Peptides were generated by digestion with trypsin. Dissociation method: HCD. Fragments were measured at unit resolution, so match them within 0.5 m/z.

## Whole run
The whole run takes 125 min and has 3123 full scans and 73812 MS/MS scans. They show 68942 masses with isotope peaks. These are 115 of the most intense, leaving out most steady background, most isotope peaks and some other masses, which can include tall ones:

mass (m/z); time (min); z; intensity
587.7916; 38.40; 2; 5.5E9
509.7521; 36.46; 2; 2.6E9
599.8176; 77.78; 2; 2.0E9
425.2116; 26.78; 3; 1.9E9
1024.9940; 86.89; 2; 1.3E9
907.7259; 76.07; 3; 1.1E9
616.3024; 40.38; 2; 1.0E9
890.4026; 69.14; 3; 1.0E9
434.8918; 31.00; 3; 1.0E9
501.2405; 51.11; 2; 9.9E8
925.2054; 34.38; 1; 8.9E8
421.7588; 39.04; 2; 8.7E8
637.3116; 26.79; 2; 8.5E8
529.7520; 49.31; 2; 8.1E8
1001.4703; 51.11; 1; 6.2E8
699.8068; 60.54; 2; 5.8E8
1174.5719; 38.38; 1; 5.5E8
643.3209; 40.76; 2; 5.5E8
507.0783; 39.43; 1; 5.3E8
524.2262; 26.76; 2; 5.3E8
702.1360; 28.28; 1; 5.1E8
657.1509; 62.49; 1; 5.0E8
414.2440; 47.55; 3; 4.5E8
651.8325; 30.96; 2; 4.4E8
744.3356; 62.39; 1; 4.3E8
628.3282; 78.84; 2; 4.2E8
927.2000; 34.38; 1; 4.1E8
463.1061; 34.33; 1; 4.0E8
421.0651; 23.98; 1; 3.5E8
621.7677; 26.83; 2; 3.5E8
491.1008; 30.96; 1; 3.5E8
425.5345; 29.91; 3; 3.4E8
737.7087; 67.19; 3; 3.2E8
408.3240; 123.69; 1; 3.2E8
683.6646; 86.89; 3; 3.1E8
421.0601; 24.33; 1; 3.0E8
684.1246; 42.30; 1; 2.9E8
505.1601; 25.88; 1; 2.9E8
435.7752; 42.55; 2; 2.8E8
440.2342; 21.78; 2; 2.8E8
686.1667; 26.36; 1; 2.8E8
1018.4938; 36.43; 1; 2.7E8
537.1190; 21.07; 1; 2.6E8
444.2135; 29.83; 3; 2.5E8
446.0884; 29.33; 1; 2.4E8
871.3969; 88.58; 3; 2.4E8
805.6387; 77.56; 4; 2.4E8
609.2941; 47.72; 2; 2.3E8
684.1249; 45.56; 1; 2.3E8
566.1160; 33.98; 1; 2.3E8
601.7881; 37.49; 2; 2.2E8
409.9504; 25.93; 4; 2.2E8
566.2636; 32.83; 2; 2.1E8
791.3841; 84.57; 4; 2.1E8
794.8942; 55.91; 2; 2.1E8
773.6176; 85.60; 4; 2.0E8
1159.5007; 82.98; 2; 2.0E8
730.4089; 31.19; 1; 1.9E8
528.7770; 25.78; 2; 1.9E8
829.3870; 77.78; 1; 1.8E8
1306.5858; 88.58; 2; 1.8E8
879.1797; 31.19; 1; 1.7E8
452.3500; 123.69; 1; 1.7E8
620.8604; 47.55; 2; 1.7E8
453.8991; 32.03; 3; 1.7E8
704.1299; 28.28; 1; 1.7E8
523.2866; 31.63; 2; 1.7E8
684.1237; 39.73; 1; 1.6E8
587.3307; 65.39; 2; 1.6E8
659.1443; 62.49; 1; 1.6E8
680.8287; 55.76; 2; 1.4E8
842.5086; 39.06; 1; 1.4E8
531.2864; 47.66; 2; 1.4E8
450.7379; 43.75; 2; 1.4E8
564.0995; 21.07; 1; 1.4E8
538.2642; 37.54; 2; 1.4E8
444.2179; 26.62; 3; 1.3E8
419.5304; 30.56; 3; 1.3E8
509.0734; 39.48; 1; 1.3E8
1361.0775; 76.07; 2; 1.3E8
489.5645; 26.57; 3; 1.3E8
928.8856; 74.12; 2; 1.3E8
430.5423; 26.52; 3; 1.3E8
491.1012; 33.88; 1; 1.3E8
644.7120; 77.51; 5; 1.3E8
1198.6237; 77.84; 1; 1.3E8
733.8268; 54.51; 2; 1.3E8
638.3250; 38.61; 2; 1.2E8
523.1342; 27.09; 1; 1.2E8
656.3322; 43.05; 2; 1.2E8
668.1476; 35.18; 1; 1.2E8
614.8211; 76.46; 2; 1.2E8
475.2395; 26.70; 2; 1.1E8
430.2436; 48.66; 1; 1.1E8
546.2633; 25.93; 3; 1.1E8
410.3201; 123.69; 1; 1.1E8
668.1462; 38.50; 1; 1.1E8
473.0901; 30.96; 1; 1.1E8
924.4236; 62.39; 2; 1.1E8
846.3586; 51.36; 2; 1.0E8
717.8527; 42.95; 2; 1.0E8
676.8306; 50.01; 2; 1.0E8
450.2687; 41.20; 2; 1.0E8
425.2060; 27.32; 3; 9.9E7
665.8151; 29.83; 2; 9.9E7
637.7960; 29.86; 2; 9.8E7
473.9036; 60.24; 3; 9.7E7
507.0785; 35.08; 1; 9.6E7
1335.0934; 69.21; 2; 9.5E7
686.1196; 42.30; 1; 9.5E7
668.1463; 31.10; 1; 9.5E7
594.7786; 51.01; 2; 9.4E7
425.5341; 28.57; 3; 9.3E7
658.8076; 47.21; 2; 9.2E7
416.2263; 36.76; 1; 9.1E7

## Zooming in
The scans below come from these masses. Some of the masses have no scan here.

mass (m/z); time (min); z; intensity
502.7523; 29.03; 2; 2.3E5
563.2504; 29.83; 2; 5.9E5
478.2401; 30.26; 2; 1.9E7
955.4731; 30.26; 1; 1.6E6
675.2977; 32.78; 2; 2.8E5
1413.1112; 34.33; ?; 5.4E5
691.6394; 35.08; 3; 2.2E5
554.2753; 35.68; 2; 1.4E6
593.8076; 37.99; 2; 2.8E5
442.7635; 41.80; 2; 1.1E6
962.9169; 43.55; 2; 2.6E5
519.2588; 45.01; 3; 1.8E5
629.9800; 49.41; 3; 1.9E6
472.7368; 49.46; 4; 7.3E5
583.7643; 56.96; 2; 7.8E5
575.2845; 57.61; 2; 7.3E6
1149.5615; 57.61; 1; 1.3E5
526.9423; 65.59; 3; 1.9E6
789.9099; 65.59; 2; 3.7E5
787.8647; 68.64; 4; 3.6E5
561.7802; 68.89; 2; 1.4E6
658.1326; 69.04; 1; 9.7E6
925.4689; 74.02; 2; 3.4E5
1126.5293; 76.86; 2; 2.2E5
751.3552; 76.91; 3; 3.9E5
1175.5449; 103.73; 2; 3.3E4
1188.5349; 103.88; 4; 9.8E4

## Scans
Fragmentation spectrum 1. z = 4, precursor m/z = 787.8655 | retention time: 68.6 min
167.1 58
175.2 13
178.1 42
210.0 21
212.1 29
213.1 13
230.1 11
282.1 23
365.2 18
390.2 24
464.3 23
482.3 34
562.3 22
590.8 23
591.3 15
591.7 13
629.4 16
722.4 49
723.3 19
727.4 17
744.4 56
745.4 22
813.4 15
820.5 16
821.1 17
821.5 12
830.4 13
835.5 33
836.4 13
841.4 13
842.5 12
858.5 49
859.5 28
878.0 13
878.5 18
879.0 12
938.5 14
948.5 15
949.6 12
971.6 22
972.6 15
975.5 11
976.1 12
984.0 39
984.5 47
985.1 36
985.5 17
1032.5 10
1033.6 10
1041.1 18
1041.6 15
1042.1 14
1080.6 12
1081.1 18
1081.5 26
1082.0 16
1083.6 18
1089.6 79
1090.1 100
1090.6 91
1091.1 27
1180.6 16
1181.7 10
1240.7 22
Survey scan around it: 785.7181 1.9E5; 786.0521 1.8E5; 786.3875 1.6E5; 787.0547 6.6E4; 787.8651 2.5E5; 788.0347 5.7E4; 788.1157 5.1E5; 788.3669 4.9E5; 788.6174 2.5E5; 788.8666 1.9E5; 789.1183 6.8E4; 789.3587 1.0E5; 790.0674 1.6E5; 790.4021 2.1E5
Peptide call: H[Carbamidomethyl]STVFDNLPNPDDRKDYELLC[Carbamidomethyl]GDNTR - weak, 55% or [Carbamidomethyl]-HSTVFDNLPNPDDRKDYELLC[Carbamidomethyl]GDNTR - very weak, 30%
The fragments leave the site open.
Fragments explained for the leading candidate:
167.1,a1
175.2,y1
282.1,b2
365.2,b3-H2O
390.2,y3
464.3,b4-H2O
482.3,b4
562.3,y5
629.4,b5
722.4,y6
723.3,y6 M+1
744.4,b6
745.4,b6 M+1
820.5,y13++
830.4,a7
835.5,y7
836.4,y7 M+1
841.4,b7-NH3
858.5,b7
859.5,b7 M+1
878.0,y14++
948.5,y8
971.6,b8
972.6,b8 M+1
984.0,y16++
1041.1,y17++
1080.6,y18-H2O++
1089.6,y18++
1240.7,y10

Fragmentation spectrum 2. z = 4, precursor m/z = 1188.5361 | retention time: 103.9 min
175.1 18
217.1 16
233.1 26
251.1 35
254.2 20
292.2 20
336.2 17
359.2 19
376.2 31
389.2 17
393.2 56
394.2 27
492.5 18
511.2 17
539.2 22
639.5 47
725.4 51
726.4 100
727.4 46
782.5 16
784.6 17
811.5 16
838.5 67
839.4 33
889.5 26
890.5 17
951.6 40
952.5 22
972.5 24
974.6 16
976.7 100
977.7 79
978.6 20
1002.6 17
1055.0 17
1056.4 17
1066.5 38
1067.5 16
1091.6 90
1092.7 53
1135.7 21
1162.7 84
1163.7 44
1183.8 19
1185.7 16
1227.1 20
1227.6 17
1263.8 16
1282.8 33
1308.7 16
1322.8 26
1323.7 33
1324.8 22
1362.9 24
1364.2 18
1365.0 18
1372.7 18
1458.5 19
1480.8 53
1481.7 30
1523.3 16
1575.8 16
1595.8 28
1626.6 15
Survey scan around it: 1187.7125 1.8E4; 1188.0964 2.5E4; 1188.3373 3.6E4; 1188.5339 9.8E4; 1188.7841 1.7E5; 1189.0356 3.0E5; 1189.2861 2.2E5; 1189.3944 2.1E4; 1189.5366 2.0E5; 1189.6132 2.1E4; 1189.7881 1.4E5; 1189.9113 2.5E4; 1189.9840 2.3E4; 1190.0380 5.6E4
Peptide call: GNDDHWIIDTDYETYAVQYSC[Carbamidomethyl]RLLNLDGTC[Carbamidomethyl]ADSYSFVFAR - strong, 90%
Peaks accounted for:
175.1,y1
393.2,y3
492.5,y4
511.2,a5
539.2,b5
639.5,y5
725.4,b6
726.4,y6
727.4,y6 M+1
838.5,b7
839.4,b7 M+1
889.5,y7
890.5,y7 M+1
951.6,b8
952.5,b8 M+1
976.7,y8
977.7,y8 M+1
1066.5,b9
1067.5,b9 M+1
1091.6,y9
1092.7,y9 M+1
1162.7,y10
1163.7,y10 M+1
1282.8,b11
1322.8,y11
1480.8,y13
1481.7,y13 M+1
1595.8,y14

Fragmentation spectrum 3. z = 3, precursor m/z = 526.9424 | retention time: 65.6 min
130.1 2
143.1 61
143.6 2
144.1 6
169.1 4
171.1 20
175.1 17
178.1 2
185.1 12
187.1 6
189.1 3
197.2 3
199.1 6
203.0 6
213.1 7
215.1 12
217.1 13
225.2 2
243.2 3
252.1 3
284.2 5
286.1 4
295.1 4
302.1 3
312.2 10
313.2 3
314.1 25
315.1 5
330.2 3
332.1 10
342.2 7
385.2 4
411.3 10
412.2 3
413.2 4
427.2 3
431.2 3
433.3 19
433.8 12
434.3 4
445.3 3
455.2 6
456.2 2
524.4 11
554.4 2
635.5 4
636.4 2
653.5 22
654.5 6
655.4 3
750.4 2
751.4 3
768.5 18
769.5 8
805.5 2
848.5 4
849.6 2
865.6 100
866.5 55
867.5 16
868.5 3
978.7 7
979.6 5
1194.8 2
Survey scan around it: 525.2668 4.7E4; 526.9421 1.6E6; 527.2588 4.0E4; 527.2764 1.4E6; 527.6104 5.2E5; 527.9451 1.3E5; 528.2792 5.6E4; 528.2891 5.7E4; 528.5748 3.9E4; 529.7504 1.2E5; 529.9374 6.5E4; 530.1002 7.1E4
Peptide call: GLVDSELPDELVHR - very strong, 99%
Peaks accounted for:
143.1,a2
171.1,b2
175.1,y1
312.2,y2
411.3,y3
412.2,y3 M+1
433.3,y7++
524.4,y4
554.4,y9++
635.5,y5-H2O
653.5,y5
654.5,y5 M+1
751.4,y6-NH3
768.5,y6
769.5,y6 M+1
848.5,y7-NH3
849.6,y7-NH3 M+1
865.6,y7
866.5,y7 M+1
978.7,y8
979.6,y8 M+1
1194.8,y10

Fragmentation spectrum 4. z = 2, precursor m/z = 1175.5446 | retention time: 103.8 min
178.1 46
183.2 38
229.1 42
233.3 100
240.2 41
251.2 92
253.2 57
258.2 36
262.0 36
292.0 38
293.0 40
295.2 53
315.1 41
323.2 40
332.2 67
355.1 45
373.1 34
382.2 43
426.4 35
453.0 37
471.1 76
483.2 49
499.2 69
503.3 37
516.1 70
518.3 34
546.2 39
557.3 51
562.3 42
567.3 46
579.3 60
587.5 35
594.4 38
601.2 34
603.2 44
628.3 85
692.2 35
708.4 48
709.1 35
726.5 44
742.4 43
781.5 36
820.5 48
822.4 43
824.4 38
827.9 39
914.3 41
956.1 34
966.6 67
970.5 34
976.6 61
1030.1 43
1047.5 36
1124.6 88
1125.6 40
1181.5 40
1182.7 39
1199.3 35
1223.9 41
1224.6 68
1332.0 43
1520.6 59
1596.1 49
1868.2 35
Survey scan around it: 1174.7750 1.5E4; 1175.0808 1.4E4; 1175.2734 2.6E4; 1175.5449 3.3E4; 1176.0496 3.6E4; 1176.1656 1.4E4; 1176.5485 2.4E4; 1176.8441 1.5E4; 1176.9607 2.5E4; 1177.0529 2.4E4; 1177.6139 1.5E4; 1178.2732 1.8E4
Peptide call: EQPAGC[Carbamidomethyl]LENQVSAFLEEIC[Carbamidomethyl]R - weak, 55%
Peaks accounted for:
240.2,b2-H2O
258.2,b2
355.1,b3
426.4,b4
483.2,b5
966.6,y7
1124.6,y9
1125.6,y9 M+1

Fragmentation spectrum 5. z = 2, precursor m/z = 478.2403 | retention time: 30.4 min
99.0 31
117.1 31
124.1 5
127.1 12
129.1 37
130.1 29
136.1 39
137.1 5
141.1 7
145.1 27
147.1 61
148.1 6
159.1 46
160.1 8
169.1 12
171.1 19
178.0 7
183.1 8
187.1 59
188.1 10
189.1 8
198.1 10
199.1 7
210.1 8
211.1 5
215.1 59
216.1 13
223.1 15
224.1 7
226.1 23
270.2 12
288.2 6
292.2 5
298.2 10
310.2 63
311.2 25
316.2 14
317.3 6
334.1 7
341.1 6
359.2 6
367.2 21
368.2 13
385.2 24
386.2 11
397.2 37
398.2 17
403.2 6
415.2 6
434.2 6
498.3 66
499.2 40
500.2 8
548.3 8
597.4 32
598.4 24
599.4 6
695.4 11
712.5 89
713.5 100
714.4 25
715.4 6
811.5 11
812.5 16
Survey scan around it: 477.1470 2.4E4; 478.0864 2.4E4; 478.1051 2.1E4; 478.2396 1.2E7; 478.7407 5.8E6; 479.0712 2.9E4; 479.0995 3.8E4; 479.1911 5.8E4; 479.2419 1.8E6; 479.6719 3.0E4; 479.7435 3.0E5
Peptide call: GSVDVTSYK - very strong, 99%
Peaks accounted for:
117.1,a2
127.1,b2-H2O
129.1,y1-H2O
136.1,Y immonium
145.1,b2
147.1,y1
226.1,b3-H2O
292.2,y2-H2O
310.2,y2
341.1,b4-H2O
359.2,b4
397.2,y3
498.3,y4
597.4,y5
695.4,y6-NH3
712.5,y6
811.5,y7

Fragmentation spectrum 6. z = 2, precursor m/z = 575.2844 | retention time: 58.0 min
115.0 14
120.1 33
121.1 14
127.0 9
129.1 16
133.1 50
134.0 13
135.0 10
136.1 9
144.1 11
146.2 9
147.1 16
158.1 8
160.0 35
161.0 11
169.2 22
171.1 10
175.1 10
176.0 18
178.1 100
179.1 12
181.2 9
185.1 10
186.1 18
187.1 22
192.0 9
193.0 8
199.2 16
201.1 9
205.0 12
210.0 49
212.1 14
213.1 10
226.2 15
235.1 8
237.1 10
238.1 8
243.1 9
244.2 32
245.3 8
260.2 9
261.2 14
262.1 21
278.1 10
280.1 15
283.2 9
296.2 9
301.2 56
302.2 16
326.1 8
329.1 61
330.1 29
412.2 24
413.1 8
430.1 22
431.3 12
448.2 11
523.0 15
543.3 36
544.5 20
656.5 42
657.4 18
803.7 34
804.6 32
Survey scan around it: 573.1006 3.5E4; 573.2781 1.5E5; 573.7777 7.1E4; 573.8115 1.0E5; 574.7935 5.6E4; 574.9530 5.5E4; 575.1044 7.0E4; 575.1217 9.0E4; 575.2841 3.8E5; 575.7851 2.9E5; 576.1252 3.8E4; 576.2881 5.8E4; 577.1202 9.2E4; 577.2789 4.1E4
Peptide call: EGC[Carbamidomethyl]FLLEGPK - very strong, 99%
Peaks accounted for:
120.1,F immonium
147.1,y1
169.2,b2-H2O
187.1,b2
226.2,y2-H2O
244.2,y2
283.2,y3-H2O
301.2,y3
329.1,b3-H2O
412.2,y4-H2O
413.1,y4-H2O M+1
430.1,y4
543.3,y5
656.5,y6
657.4,y6 M+1
803.7,y7

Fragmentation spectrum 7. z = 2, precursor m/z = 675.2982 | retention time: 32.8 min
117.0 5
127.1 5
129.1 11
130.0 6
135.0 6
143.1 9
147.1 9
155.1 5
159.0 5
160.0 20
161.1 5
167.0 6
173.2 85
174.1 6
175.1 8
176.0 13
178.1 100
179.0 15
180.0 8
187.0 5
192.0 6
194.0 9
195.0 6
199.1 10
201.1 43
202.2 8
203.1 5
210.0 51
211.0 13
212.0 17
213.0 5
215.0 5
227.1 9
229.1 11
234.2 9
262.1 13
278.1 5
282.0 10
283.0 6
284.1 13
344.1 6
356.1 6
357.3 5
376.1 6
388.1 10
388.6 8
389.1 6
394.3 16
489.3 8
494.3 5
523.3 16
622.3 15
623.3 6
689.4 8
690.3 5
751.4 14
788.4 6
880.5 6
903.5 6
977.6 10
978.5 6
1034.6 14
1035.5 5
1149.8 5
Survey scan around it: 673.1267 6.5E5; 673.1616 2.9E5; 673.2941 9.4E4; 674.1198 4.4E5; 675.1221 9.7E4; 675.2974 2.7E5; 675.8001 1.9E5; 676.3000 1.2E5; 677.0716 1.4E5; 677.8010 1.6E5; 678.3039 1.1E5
Peptide call: SLDGPEEVEC[Carbamidomethyl]SK - very strong, 99%
Peaks accounted for:
129.1,y1-H2O
147.1,y1
173.2,a2
201.1,b2
234.2,y2
394.3,y3
489.3,y8++
523.3,y4
622.3,y5
623.3,y5 M+1
751.4,y6
880.5,y7
977.6,y8
978.5,y8 M+1
1034.6,y9
1035.5,y9 M+1

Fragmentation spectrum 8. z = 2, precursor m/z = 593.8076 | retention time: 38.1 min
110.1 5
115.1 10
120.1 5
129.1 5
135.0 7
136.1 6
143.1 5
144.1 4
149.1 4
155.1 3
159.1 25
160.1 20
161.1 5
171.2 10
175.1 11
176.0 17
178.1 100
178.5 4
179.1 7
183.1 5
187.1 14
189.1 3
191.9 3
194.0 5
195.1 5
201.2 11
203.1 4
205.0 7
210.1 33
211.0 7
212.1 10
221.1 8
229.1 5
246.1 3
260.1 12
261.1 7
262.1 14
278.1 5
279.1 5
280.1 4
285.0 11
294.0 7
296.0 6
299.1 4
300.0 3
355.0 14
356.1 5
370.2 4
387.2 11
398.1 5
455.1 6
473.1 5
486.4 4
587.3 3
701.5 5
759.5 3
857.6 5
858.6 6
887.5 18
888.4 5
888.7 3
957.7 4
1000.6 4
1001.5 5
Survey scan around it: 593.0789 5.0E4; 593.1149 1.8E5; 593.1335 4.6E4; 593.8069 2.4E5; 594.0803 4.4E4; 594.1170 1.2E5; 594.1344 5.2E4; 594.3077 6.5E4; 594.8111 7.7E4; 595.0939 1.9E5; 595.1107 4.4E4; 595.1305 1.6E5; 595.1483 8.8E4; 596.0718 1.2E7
Peptide call: SVLGENTVPDR - very strong, 99%
Peaks accounted for:
159.1,a2
175.1,y1
187.1,b2
370.2,y3-NH3
387.2,y3
587.3,y5
887.5,y8
888.4,y8 M+1
1000.6,y9

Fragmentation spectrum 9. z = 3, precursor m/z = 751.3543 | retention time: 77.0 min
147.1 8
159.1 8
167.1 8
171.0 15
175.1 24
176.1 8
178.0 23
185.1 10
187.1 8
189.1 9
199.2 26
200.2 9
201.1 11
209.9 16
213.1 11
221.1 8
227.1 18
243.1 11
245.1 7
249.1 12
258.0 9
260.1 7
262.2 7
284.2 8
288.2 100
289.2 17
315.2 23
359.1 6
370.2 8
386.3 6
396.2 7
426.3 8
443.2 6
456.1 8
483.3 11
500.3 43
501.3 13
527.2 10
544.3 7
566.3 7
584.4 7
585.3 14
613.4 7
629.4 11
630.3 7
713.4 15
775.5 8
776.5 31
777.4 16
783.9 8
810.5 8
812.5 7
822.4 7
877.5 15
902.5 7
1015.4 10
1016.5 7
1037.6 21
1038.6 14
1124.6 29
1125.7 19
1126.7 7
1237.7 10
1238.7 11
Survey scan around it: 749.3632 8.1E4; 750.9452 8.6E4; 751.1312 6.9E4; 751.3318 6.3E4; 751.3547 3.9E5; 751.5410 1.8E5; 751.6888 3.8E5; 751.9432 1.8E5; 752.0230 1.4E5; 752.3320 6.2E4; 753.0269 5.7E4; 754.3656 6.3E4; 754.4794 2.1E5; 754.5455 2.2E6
Peptide call: TSAGNIGEDGILSC[Carbamidomethyl]TFEPDIR - very strong, 99%
Peaks accounted for:
159.1,b4++
175.1,y1
189.1,b2
260.1,b3
288.2,y2
315.2,y5++
386.3,y3-NH3
483.3,y4-NH3
500.3,y4
501.3,y4 M+1
527.2,b6-NH3
544.3,b6
584.4,b7-NH3
629.4,y5
713.4,b8-NH3
776.5,y6
777.4,y6 M+1
812.5,b16++
877.5,y7
902.5,b10
1015.4,b11
1016.5,b11 M+1
1037.6,y8
1038.6,y8 M+1
1124.6,y9
1125.7,y9 M+1
1237.7,y10

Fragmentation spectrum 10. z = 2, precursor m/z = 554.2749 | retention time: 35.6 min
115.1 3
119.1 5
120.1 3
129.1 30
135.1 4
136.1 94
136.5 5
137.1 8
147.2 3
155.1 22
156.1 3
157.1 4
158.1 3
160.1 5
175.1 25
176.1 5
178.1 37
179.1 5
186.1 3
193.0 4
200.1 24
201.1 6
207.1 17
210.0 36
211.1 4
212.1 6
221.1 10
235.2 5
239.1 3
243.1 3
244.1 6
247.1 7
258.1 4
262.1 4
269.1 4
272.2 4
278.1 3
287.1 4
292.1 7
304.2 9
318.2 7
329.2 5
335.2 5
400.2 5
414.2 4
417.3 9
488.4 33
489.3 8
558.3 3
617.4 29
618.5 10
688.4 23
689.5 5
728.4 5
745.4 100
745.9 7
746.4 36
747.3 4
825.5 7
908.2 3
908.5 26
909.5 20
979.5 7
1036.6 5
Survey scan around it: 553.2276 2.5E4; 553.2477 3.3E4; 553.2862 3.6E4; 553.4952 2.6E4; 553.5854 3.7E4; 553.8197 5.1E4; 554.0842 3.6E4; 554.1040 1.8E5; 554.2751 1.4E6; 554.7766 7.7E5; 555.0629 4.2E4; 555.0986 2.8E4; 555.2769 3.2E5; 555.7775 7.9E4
Peptide call: AGAYGAEALER - very strong, 99%
Peaks accounted for:
129.1,b2
136.1,Y immonium
157.1,y1-H2O
175.1,y1
200.1,b3
287.1,y2-NH3
304.2,y2
335.2,a4
400.2,y3-NH3
417.3,y3
488.4,y4
489.3,y4 M+1
617.4,y5
618.5,y5 M+1
688.4,y6
689.5,y6 M+1
728.4,y7-NH3
745.4,y7
908.5,y8
979.5,y9
1036.6,y10

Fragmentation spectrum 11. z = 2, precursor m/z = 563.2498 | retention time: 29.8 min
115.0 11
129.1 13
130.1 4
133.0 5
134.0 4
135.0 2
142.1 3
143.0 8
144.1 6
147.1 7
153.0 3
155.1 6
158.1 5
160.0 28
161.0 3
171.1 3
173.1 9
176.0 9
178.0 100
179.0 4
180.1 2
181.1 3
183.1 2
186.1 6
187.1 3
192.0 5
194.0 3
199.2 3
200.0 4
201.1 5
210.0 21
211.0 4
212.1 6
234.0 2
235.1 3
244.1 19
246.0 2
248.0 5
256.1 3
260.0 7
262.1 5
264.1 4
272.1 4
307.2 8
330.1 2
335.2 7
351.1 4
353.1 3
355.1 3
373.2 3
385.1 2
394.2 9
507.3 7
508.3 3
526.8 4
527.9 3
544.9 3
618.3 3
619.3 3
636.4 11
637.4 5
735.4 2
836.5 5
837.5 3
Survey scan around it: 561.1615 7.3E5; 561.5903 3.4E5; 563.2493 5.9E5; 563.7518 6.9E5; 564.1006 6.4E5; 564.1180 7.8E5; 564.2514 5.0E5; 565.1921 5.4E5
Peptide call: EC[Carbamidomethyl]TVELSC[Carbamidomethyl]K - strong, 90%
Peaks accounted for:
129.1,y1-H2O
147.1,y1
262.1,a2
272.1,b2-H2O
307.2,y2
373.2,b3-H2O
394.2,y3
507.3,y4
508.3,y4 M+1
618.3,y5-H2O
636.4,y5
637.4,y5 M+1
735.4,y6
836.5,y7
837.5,y7 M+1

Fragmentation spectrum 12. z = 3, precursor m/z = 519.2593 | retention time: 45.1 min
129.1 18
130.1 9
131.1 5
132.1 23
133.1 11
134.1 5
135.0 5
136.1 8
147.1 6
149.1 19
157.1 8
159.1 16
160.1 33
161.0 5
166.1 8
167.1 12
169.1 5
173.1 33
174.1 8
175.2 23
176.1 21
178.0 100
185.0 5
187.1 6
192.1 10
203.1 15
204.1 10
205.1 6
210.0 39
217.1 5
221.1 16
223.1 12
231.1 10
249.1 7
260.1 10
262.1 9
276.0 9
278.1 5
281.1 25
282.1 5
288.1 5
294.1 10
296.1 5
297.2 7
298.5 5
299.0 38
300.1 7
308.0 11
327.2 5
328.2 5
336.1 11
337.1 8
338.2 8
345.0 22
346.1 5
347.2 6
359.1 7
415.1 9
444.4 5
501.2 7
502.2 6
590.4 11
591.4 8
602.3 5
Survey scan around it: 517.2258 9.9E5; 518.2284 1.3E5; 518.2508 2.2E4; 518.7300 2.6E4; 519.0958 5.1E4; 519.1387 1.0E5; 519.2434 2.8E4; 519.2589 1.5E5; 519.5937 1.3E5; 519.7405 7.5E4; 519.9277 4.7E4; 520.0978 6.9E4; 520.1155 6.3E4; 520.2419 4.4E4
Peptide call: unidentified

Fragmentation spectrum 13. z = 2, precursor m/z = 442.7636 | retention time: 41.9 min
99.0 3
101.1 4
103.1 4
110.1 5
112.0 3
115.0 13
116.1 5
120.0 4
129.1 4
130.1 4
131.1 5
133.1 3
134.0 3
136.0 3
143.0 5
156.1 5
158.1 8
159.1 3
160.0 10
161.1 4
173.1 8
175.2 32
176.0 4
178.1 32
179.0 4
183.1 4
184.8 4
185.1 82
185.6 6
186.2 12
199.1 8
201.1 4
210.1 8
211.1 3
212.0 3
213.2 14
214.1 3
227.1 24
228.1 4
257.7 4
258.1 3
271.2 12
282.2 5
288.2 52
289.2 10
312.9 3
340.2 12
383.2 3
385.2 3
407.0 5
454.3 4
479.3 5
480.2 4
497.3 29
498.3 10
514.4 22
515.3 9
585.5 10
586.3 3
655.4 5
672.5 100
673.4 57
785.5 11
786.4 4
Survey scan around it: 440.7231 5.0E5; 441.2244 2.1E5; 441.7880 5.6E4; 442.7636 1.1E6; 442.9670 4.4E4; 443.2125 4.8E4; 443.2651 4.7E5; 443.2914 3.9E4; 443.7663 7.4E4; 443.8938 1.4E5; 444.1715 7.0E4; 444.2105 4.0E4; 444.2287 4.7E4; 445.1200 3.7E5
Peptide call: VISAPELR - very strong, 99%
Peaks accounted for:
158.1,y1-NH3
175.2,y1
185.1,a2
213.2,b2
257.7,y4++
271.2,y2-NH3
282.2,b3-H2O
288.2,y2
497.3,y4-NH3
498.3,y4-NH3 M+1
514.4,y4
515.3,y4 M+1
585.5,y5
586.3,y5 M+1
655.4,y6-NH3
672.5,y6
673.4,y6 M+1
785.5,y7
786.4,y7 M+1

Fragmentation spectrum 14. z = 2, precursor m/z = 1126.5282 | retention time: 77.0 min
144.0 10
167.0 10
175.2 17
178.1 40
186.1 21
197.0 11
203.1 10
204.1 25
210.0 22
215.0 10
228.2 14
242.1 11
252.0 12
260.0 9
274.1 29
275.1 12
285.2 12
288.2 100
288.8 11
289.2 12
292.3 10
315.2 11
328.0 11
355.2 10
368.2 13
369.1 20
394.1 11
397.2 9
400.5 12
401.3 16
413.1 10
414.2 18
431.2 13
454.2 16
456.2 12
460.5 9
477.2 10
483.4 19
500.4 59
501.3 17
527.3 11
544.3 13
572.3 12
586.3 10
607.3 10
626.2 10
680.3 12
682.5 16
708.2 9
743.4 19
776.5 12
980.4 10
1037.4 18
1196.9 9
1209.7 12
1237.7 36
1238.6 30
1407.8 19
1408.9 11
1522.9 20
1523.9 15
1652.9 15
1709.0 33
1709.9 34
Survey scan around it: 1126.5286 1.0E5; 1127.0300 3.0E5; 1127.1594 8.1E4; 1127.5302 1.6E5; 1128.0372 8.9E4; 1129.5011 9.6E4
Same neutral mass as scan 9, in a different charge state and at about the same time. The peaks in common include scan 9's b3, b6, y1, y2, y4, y6, y8 and y10.
Peptide call: TSAGNIGEDGILSC[Carbamidomethyl]TFEPDIR - very strong, 99%
Peaks accounted for:
175.2,y1
242.1,b3-H2O
260.0,b3
288.2,y2
413.1,b5-H2O
414.2,b5-NH3
431.2,b5
483.4,y4-NH3
500.4,y4
501.3,y4 M+1
527.3,b6-NH3
544.3,b6
776.5,y6
1037.4,y8
1237.7,y10
1238.6,y10 M+1
1407.8,y12
1408.9,y12 M+1
1522.9,y13
1523.9,y13 M+1
1709.0,y15
1709.9,y15 M+1

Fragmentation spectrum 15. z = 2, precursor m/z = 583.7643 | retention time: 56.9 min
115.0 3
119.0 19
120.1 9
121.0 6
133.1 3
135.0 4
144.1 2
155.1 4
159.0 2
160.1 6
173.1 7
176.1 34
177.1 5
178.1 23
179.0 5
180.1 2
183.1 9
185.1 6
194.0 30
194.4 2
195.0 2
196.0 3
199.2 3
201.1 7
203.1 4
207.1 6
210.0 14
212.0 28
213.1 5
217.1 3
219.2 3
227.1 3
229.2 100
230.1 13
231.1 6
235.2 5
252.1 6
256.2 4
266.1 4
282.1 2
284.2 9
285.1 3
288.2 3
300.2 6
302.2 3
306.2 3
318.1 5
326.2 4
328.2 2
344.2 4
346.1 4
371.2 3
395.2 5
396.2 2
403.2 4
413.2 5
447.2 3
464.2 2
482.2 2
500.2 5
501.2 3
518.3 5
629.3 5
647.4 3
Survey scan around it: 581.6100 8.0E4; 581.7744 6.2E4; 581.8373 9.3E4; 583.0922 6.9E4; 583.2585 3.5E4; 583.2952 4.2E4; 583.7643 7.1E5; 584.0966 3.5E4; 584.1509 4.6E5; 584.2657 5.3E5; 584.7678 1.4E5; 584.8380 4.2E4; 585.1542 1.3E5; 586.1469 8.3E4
Peptide call: EATESFASDPI - very strong, 99%
Peaks accounted for:
173.1,a2
183.1,b2-H2O
201.1,b2
229.2,y2
284.2,b3-H2O
302.2,b3
344.2,y3
403.2,a4
500.2,b5-H2O
518.3,b5
647.4,b6-H2O

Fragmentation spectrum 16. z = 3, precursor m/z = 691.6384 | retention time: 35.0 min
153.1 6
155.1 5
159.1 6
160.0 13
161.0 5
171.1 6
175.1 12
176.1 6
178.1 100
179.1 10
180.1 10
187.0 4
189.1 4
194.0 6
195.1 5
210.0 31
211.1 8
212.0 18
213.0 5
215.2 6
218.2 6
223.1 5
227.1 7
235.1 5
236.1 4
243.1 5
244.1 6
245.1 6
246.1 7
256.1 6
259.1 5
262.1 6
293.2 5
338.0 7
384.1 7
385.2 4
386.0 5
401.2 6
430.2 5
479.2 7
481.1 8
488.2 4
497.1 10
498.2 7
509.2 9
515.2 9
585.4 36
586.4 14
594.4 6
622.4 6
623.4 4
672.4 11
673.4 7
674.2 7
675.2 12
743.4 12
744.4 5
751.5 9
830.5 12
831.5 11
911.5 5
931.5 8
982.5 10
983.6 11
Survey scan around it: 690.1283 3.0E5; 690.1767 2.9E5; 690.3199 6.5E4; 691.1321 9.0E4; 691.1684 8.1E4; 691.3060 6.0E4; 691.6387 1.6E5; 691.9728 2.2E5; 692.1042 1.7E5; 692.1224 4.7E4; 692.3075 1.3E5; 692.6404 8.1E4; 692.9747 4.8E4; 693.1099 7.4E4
Peptide call: LEEHLEC[Carbamidomethyl]AC[Carbamidomethyl]TSASPSPER - very strong, 99%
Peaks accounted for:
175.1,y1
215.2,a2
293.2,y5++
401.2,y3
488.2,y4
509.2,b4
585.4,y5
586.4,y5 M+1
672.4,y6
743.4,y7
744.4,y7 M+1
751.5,b6
830.5,y8
911.5,b7
931.5,y9
982.5,b8

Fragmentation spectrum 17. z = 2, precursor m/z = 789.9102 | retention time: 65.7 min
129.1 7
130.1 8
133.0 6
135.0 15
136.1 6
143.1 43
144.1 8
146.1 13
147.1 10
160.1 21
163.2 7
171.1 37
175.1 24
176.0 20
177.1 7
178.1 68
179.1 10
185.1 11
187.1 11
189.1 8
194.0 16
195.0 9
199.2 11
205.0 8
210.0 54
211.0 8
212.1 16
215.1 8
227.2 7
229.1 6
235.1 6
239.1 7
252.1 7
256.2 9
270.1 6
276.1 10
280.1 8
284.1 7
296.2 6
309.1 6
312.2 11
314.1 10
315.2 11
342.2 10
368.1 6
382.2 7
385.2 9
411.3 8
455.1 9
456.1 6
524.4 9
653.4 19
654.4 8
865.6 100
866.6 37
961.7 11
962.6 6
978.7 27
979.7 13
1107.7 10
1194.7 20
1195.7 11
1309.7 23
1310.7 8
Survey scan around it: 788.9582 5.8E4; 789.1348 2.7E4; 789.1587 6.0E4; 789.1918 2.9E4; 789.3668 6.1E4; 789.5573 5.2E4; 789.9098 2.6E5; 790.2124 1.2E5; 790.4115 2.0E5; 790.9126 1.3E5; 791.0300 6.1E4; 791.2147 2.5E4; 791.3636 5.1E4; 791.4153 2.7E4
Same neutral mass as scan 3, in a different charge state and at about the same time. Recurring here: that scan's y1, y2, y3, y4, y5, y7, y8 and y10.
Peptide call: GLVDSELPDELVHR - very strong, 99%
Peaks accounted for:
143.1,a2
171.1,b2
175.1,y1
252.1,b3-H2O
312.2,y2
385.2,b4
411.3,y3
524.4,y4
653.4,y5
654.4,y5 M+1
865.6,y7
866.6,y7 M+1
978.7,y8
979.7,y8 M+1
1107.7,y9
1194.7,y10
1195.7,y10 M+1
1309.7,y11
1310.7,y11 M+1

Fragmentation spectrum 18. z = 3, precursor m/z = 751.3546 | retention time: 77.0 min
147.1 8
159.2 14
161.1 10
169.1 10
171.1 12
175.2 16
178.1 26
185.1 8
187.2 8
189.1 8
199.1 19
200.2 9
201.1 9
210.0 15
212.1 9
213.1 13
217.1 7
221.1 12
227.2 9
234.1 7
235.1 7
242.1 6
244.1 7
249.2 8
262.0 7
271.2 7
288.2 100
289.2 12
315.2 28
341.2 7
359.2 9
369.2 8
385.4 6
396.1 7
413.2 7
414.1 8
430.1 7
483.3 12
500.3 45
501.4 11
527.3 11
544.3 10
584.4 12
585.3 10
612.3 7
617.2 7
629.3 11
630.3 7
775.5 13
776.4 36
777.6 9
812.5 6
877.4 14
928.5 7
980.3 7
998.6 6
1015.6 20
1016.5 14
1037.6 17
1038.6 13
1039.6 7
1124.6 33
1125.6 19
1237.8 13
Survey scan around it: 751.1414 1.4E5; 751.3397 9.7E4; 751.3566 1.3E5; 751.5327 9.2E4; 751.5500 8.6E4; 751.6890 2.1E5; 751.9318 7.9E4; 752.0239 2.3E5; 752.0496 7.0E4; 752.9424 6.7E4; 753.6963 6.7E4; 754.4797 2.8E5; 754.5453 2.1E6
Same neutral mass as scan 14, in a different charge state and at about the same time. The peaks in common include that scan's b6, y1, y2, y4, y6, y8 and y10.
Peptide call: TSAGNIGEDGILSC[Carbamidomethyl]TFEPDIR - very strong, 99%
Peaks accounted for:
161.1,a2
171.1,b2-H2O
175.2,y1
189.1,b2
242.1,b3-H2O
271.2,y2-NH3
288.2,y2
315.2,y5++
385.4,y3-H2O
413.2,b5-H2O
483.3,y4-NH3
500.3,y4
501.4,y4 M+1
527.3,b6-NH3
544.3,b6
584.4,b7-NH3
612.3,y5-NH3
629.3,y5
776.4,y6
777.6,y6 M+1
812.5,b16++
877.4,y7
998.6,b11-NH3
1015.6,b11
1016.5,b11 M+1
1037.6,y8
1038.6,y8 M+1
1124.6,y9
1125.6,y9 M+1
1237.8,y10

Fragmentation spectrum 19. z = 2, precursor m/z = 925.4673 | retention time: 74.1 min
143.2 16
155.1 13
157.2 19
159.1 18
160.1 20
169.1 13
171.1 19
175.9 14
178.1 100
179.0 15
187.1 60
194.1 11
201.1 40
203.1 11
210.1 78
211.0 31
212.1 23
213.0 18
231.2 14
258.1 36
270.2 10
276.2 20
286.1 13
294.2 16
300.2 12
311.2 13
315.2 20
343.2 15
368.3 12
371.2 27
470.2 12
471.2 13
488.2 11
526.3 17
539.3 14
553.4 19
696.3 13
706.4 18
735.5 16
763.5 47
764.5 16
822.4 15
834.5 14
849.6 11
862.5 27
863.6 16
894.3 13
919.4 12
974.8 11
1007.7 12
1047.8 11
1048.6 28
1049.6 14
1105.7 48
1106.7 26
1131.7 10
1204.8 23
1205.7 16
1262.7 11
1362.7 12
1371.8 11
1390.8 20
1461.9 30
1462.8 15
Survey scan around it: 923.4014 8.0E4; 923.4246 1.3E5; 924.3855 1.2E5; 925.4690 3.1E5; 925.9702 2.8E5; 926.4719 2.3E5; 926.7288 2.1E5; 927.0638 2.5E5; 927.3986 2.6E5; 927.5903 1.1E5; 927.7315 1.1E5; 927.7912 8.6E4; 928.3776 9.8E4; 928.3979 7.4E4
Peptide call: VGEAIVHGVGEGVGEALGEA - very strong, 99%
Peaks accounted for:
157.2,b2
258.1,a3
276.2,y3
286.1,b3
470.2,b5
553.4,b12++
706.4,b7
735.5,a8
763.5,b8
764.5,b8 M+1
834.5,a9
862.5,b9
863.6,b9 M+1
919.4,b10
1048.6,b11
1049.6,b11 M+1
1105.7,b12
1106.7,b12 M+1
1204.8,b13
1205.7,b13 M+1
1362.7,y15-H2O or a15
1390.8,b15
1461.9,b16
1462.8,b16 M+1

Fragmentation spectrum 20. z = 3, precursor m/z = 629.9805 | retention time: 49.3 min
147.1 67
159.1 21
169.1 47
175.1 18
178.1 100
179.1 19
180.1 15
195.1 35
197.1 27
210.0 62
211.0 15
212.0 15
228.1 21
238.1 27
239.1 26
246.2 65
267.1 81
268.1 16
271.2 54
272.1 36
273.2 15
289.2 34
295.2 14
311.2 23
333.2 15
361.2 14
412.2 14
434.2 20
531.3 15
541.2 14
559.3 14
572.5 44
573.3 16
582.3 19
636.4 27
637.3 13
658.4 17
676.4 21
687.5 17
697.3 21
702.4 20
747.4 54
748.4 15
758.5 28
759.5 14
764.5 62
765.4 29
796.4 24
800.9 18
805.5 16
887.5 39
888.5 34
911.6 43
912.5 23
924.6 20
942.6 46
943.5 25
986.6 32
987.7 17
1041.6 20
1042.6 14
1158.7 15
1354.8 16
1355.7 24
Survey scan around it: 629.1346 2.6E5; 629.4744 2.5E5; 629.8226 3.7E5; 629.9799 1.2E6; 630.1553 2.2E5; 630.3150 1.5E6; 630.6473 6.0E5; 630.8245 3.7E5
Peptide call: C[Carbamidomethyl]KPVNTFVHESLDDVK - very strong, 99%
Peaks accounted for:
147.1,y1
246.2,y2
271.2,b2-H2O
289.2,b2
295.2,y5++
361.2,y3
434.2,b11+++
582.3,b5-NH3
636.4,y11-H2O++
658.4,y6-H2O
676.4,y6
702.4,y12++
764.5,b13++
805.5,y7
942.6,y8
943.5,y8 M+1
1041.6,y9
1042.6,y9 M+1

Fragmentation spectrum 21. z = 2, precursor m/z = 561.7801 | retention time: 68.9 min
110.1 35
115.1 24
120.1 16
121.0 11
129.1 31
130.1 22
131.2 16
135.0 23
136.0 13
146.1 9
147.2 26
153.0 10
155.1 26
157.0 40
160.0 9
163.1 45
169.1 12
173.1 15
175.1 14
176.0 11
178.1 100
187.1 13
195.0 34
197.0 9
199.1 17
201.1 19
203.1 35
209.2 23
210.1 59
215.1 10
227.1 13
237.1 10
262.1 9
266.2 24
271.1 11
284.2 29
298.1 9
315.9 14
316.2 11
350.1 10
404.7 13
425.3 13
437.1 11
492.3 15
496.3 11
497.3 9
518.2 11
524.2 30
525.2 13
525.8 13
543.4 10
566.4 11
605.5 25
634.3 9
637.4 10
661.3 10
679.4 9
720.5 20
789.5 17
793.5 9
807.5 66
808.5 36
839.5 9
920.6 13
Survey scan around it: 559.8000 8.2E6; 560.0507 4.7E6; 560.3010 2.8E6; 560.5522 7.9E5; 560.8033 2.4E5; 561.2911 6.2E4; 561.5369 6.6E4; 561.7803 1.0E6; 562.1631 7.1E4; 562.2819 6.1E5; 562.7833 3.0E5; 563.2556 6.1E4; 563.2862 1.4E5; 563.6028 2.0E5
Peptide call: SDLSDLHAHK - very strong, 99%
Peaks accounted for:
110.1,H immonium
129.1,y1-H2O
147.2,y1
175.1,a2
203.1,b2
266.2,y2-H2O
284.2,y2
316.2,b3
492.3,y4
605.5,y5
720.5,y6
789.5,y7-H2O
807.5,y7
808.5,y7 M+1
839.5,b8
920.6,y8

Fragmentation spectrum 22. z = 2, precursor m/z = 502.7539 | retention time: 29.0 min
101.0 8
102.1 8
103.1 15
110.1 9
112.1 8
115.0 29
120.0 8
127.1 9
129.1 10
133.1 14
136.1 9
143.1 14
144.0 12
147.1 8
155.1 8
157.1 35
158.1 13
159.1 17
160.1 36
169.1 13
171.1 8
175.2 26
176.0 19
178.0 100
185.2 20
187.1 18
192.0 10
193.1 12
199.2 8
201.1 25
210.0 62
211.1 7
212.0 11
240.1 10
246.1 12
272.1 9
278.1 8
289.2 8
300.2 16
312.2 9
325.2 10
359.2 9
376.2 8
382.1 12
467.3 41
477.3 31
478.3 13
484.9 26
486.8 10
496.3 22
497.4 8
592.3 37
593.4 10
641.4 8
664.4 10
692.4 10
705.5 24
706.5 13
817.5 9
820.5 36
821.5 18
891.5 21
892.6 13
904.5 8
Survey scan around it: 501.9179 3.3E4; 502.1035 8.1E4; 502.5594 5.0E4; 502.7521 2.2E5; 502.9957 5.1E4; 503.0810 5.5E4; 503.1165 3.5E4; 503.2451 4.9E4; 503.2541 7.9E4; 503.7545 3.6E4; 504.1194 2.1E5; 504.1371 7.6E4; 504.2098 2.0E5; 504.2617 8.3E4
Peptide call: LADIDTSGGR - very strong, 99%
Peaks accounted for:
157.1,a2
175.2,y1
185.2,b2
272.1,a3 or y3-NH3
289.2,y3
300.2,b3
376.2,y4
477.3,y5
478.3,y5 M+1
592.3,y6
593.4,y6 M+1
705.5,y7
706.5,y7 M+1
820.5,y8
821.5,y8 M+1
891.5,y9
892.6,y9 M+1

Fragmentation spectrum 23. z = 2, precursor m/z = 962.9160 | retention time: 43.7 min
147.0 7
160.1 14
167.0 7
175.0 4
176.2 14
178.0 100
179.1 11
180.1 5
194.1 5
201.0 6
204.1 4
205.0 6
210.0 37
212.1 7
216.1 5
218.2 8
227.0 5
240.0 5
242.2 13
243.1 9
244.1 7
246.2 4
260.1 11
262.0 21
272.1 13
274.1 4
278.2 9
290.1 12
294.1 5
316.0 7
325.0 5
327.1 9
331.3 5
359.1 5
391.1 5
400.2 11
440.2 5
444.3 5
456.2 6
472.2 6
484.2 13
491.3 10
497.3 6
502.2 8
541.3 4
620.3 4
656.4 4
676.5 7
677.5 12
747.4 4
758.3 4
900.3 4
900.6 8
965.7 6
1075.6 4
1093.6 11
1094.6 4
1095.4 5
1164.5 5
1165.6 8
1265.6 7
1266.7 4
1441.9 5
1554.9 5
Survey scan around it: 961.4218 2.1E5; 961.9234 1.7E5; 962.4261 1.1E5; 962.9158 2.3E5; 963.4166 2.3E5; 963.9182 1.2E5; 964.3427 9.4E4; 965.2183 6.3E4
Peptide call: GAIEC[Carbamidomethyl]ETAENTEEC[Carbamidomethyl]IAK - strong, 90%
Peaks accounted for:
147.0,y1
218.2,y2
242.2,b3
331.3,y3
491.3,y4
620.3,y5
1093.6,y9
1094.6,y9 M+1
1164.5,y10
1265.6,y11
1266.7,y11 M+1
1554.9,y13

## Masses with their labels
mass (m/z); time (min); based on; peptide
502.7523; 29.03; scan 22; LADIDTSGGR
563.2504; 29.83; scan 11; EC[Carbamidomethyl]TVELSC[Carbamidomethyl]K
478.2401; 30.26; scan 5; GSVDVTSYK
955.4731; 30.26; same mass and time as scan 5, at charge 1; GSVDVTSYK
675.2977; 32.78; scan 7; SLDGPEEVEC[Carbamidomethyl]SK
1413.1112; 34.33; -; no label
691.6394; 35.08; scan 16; LEEHLEC[Carbamidomethyl]AC[Carbamidomethyl]TSASPSPER
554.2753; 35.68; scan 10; AGAYGAEALER
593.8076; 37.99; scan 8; SVLGENTVPDR
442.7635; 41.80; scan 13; VISAPELR
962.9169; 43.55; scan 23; GAIEC[Carbamidomethyl]ETAENTEEC[Carbamidomethyl]IAK
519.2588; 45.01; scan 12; no label
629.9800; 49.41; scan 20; C[Carbamidomethyl]KPVNTFVHESLDDVK
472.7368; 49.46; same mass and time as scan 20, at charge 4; C[Carbamidomethyl]KPVNTFVHESLDDVK
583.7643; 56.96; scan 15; EATESFASDPI
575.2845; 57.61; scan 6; EGC[Carbamidomethyl]FLLEGPK
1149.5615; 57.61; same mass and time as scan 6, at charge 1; EGC[Carbamidomethyl]FLLEGPK
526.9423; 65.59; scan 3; GLVDSELPDELVHR
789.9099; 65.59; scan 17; GLVDSELPDELVHR
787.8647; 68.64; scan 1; H[Carbamidomethyl]STVFDNLPNPDDRKDYELLC[Carbamidomethyl]GDNTR (site uncertain)
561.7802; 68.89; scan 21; SDLSDLHAHK
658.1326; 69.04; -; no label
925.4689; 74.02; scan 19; VGEAIVHGVGEGVGEALGEA
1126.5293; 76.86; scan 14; TSAGNIGEDGILSC[Carbamidomethyl]TFEPDIR
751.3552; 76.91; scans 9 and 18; TSAGNIGEDGILSC[Carbamidomethyl]TFEPDIR
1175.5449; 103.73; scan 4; EQPAGC[Carbamidomethyl]LENQVSAFLEEIC[Carbamidomethyl]R (uncertain)
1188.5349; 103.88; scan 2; GNDDHWIIDTDYETYAVQYSC[Carbamidomethyl]RLLNLDGTC[Carbamidomethyl]ADSYSFVFAR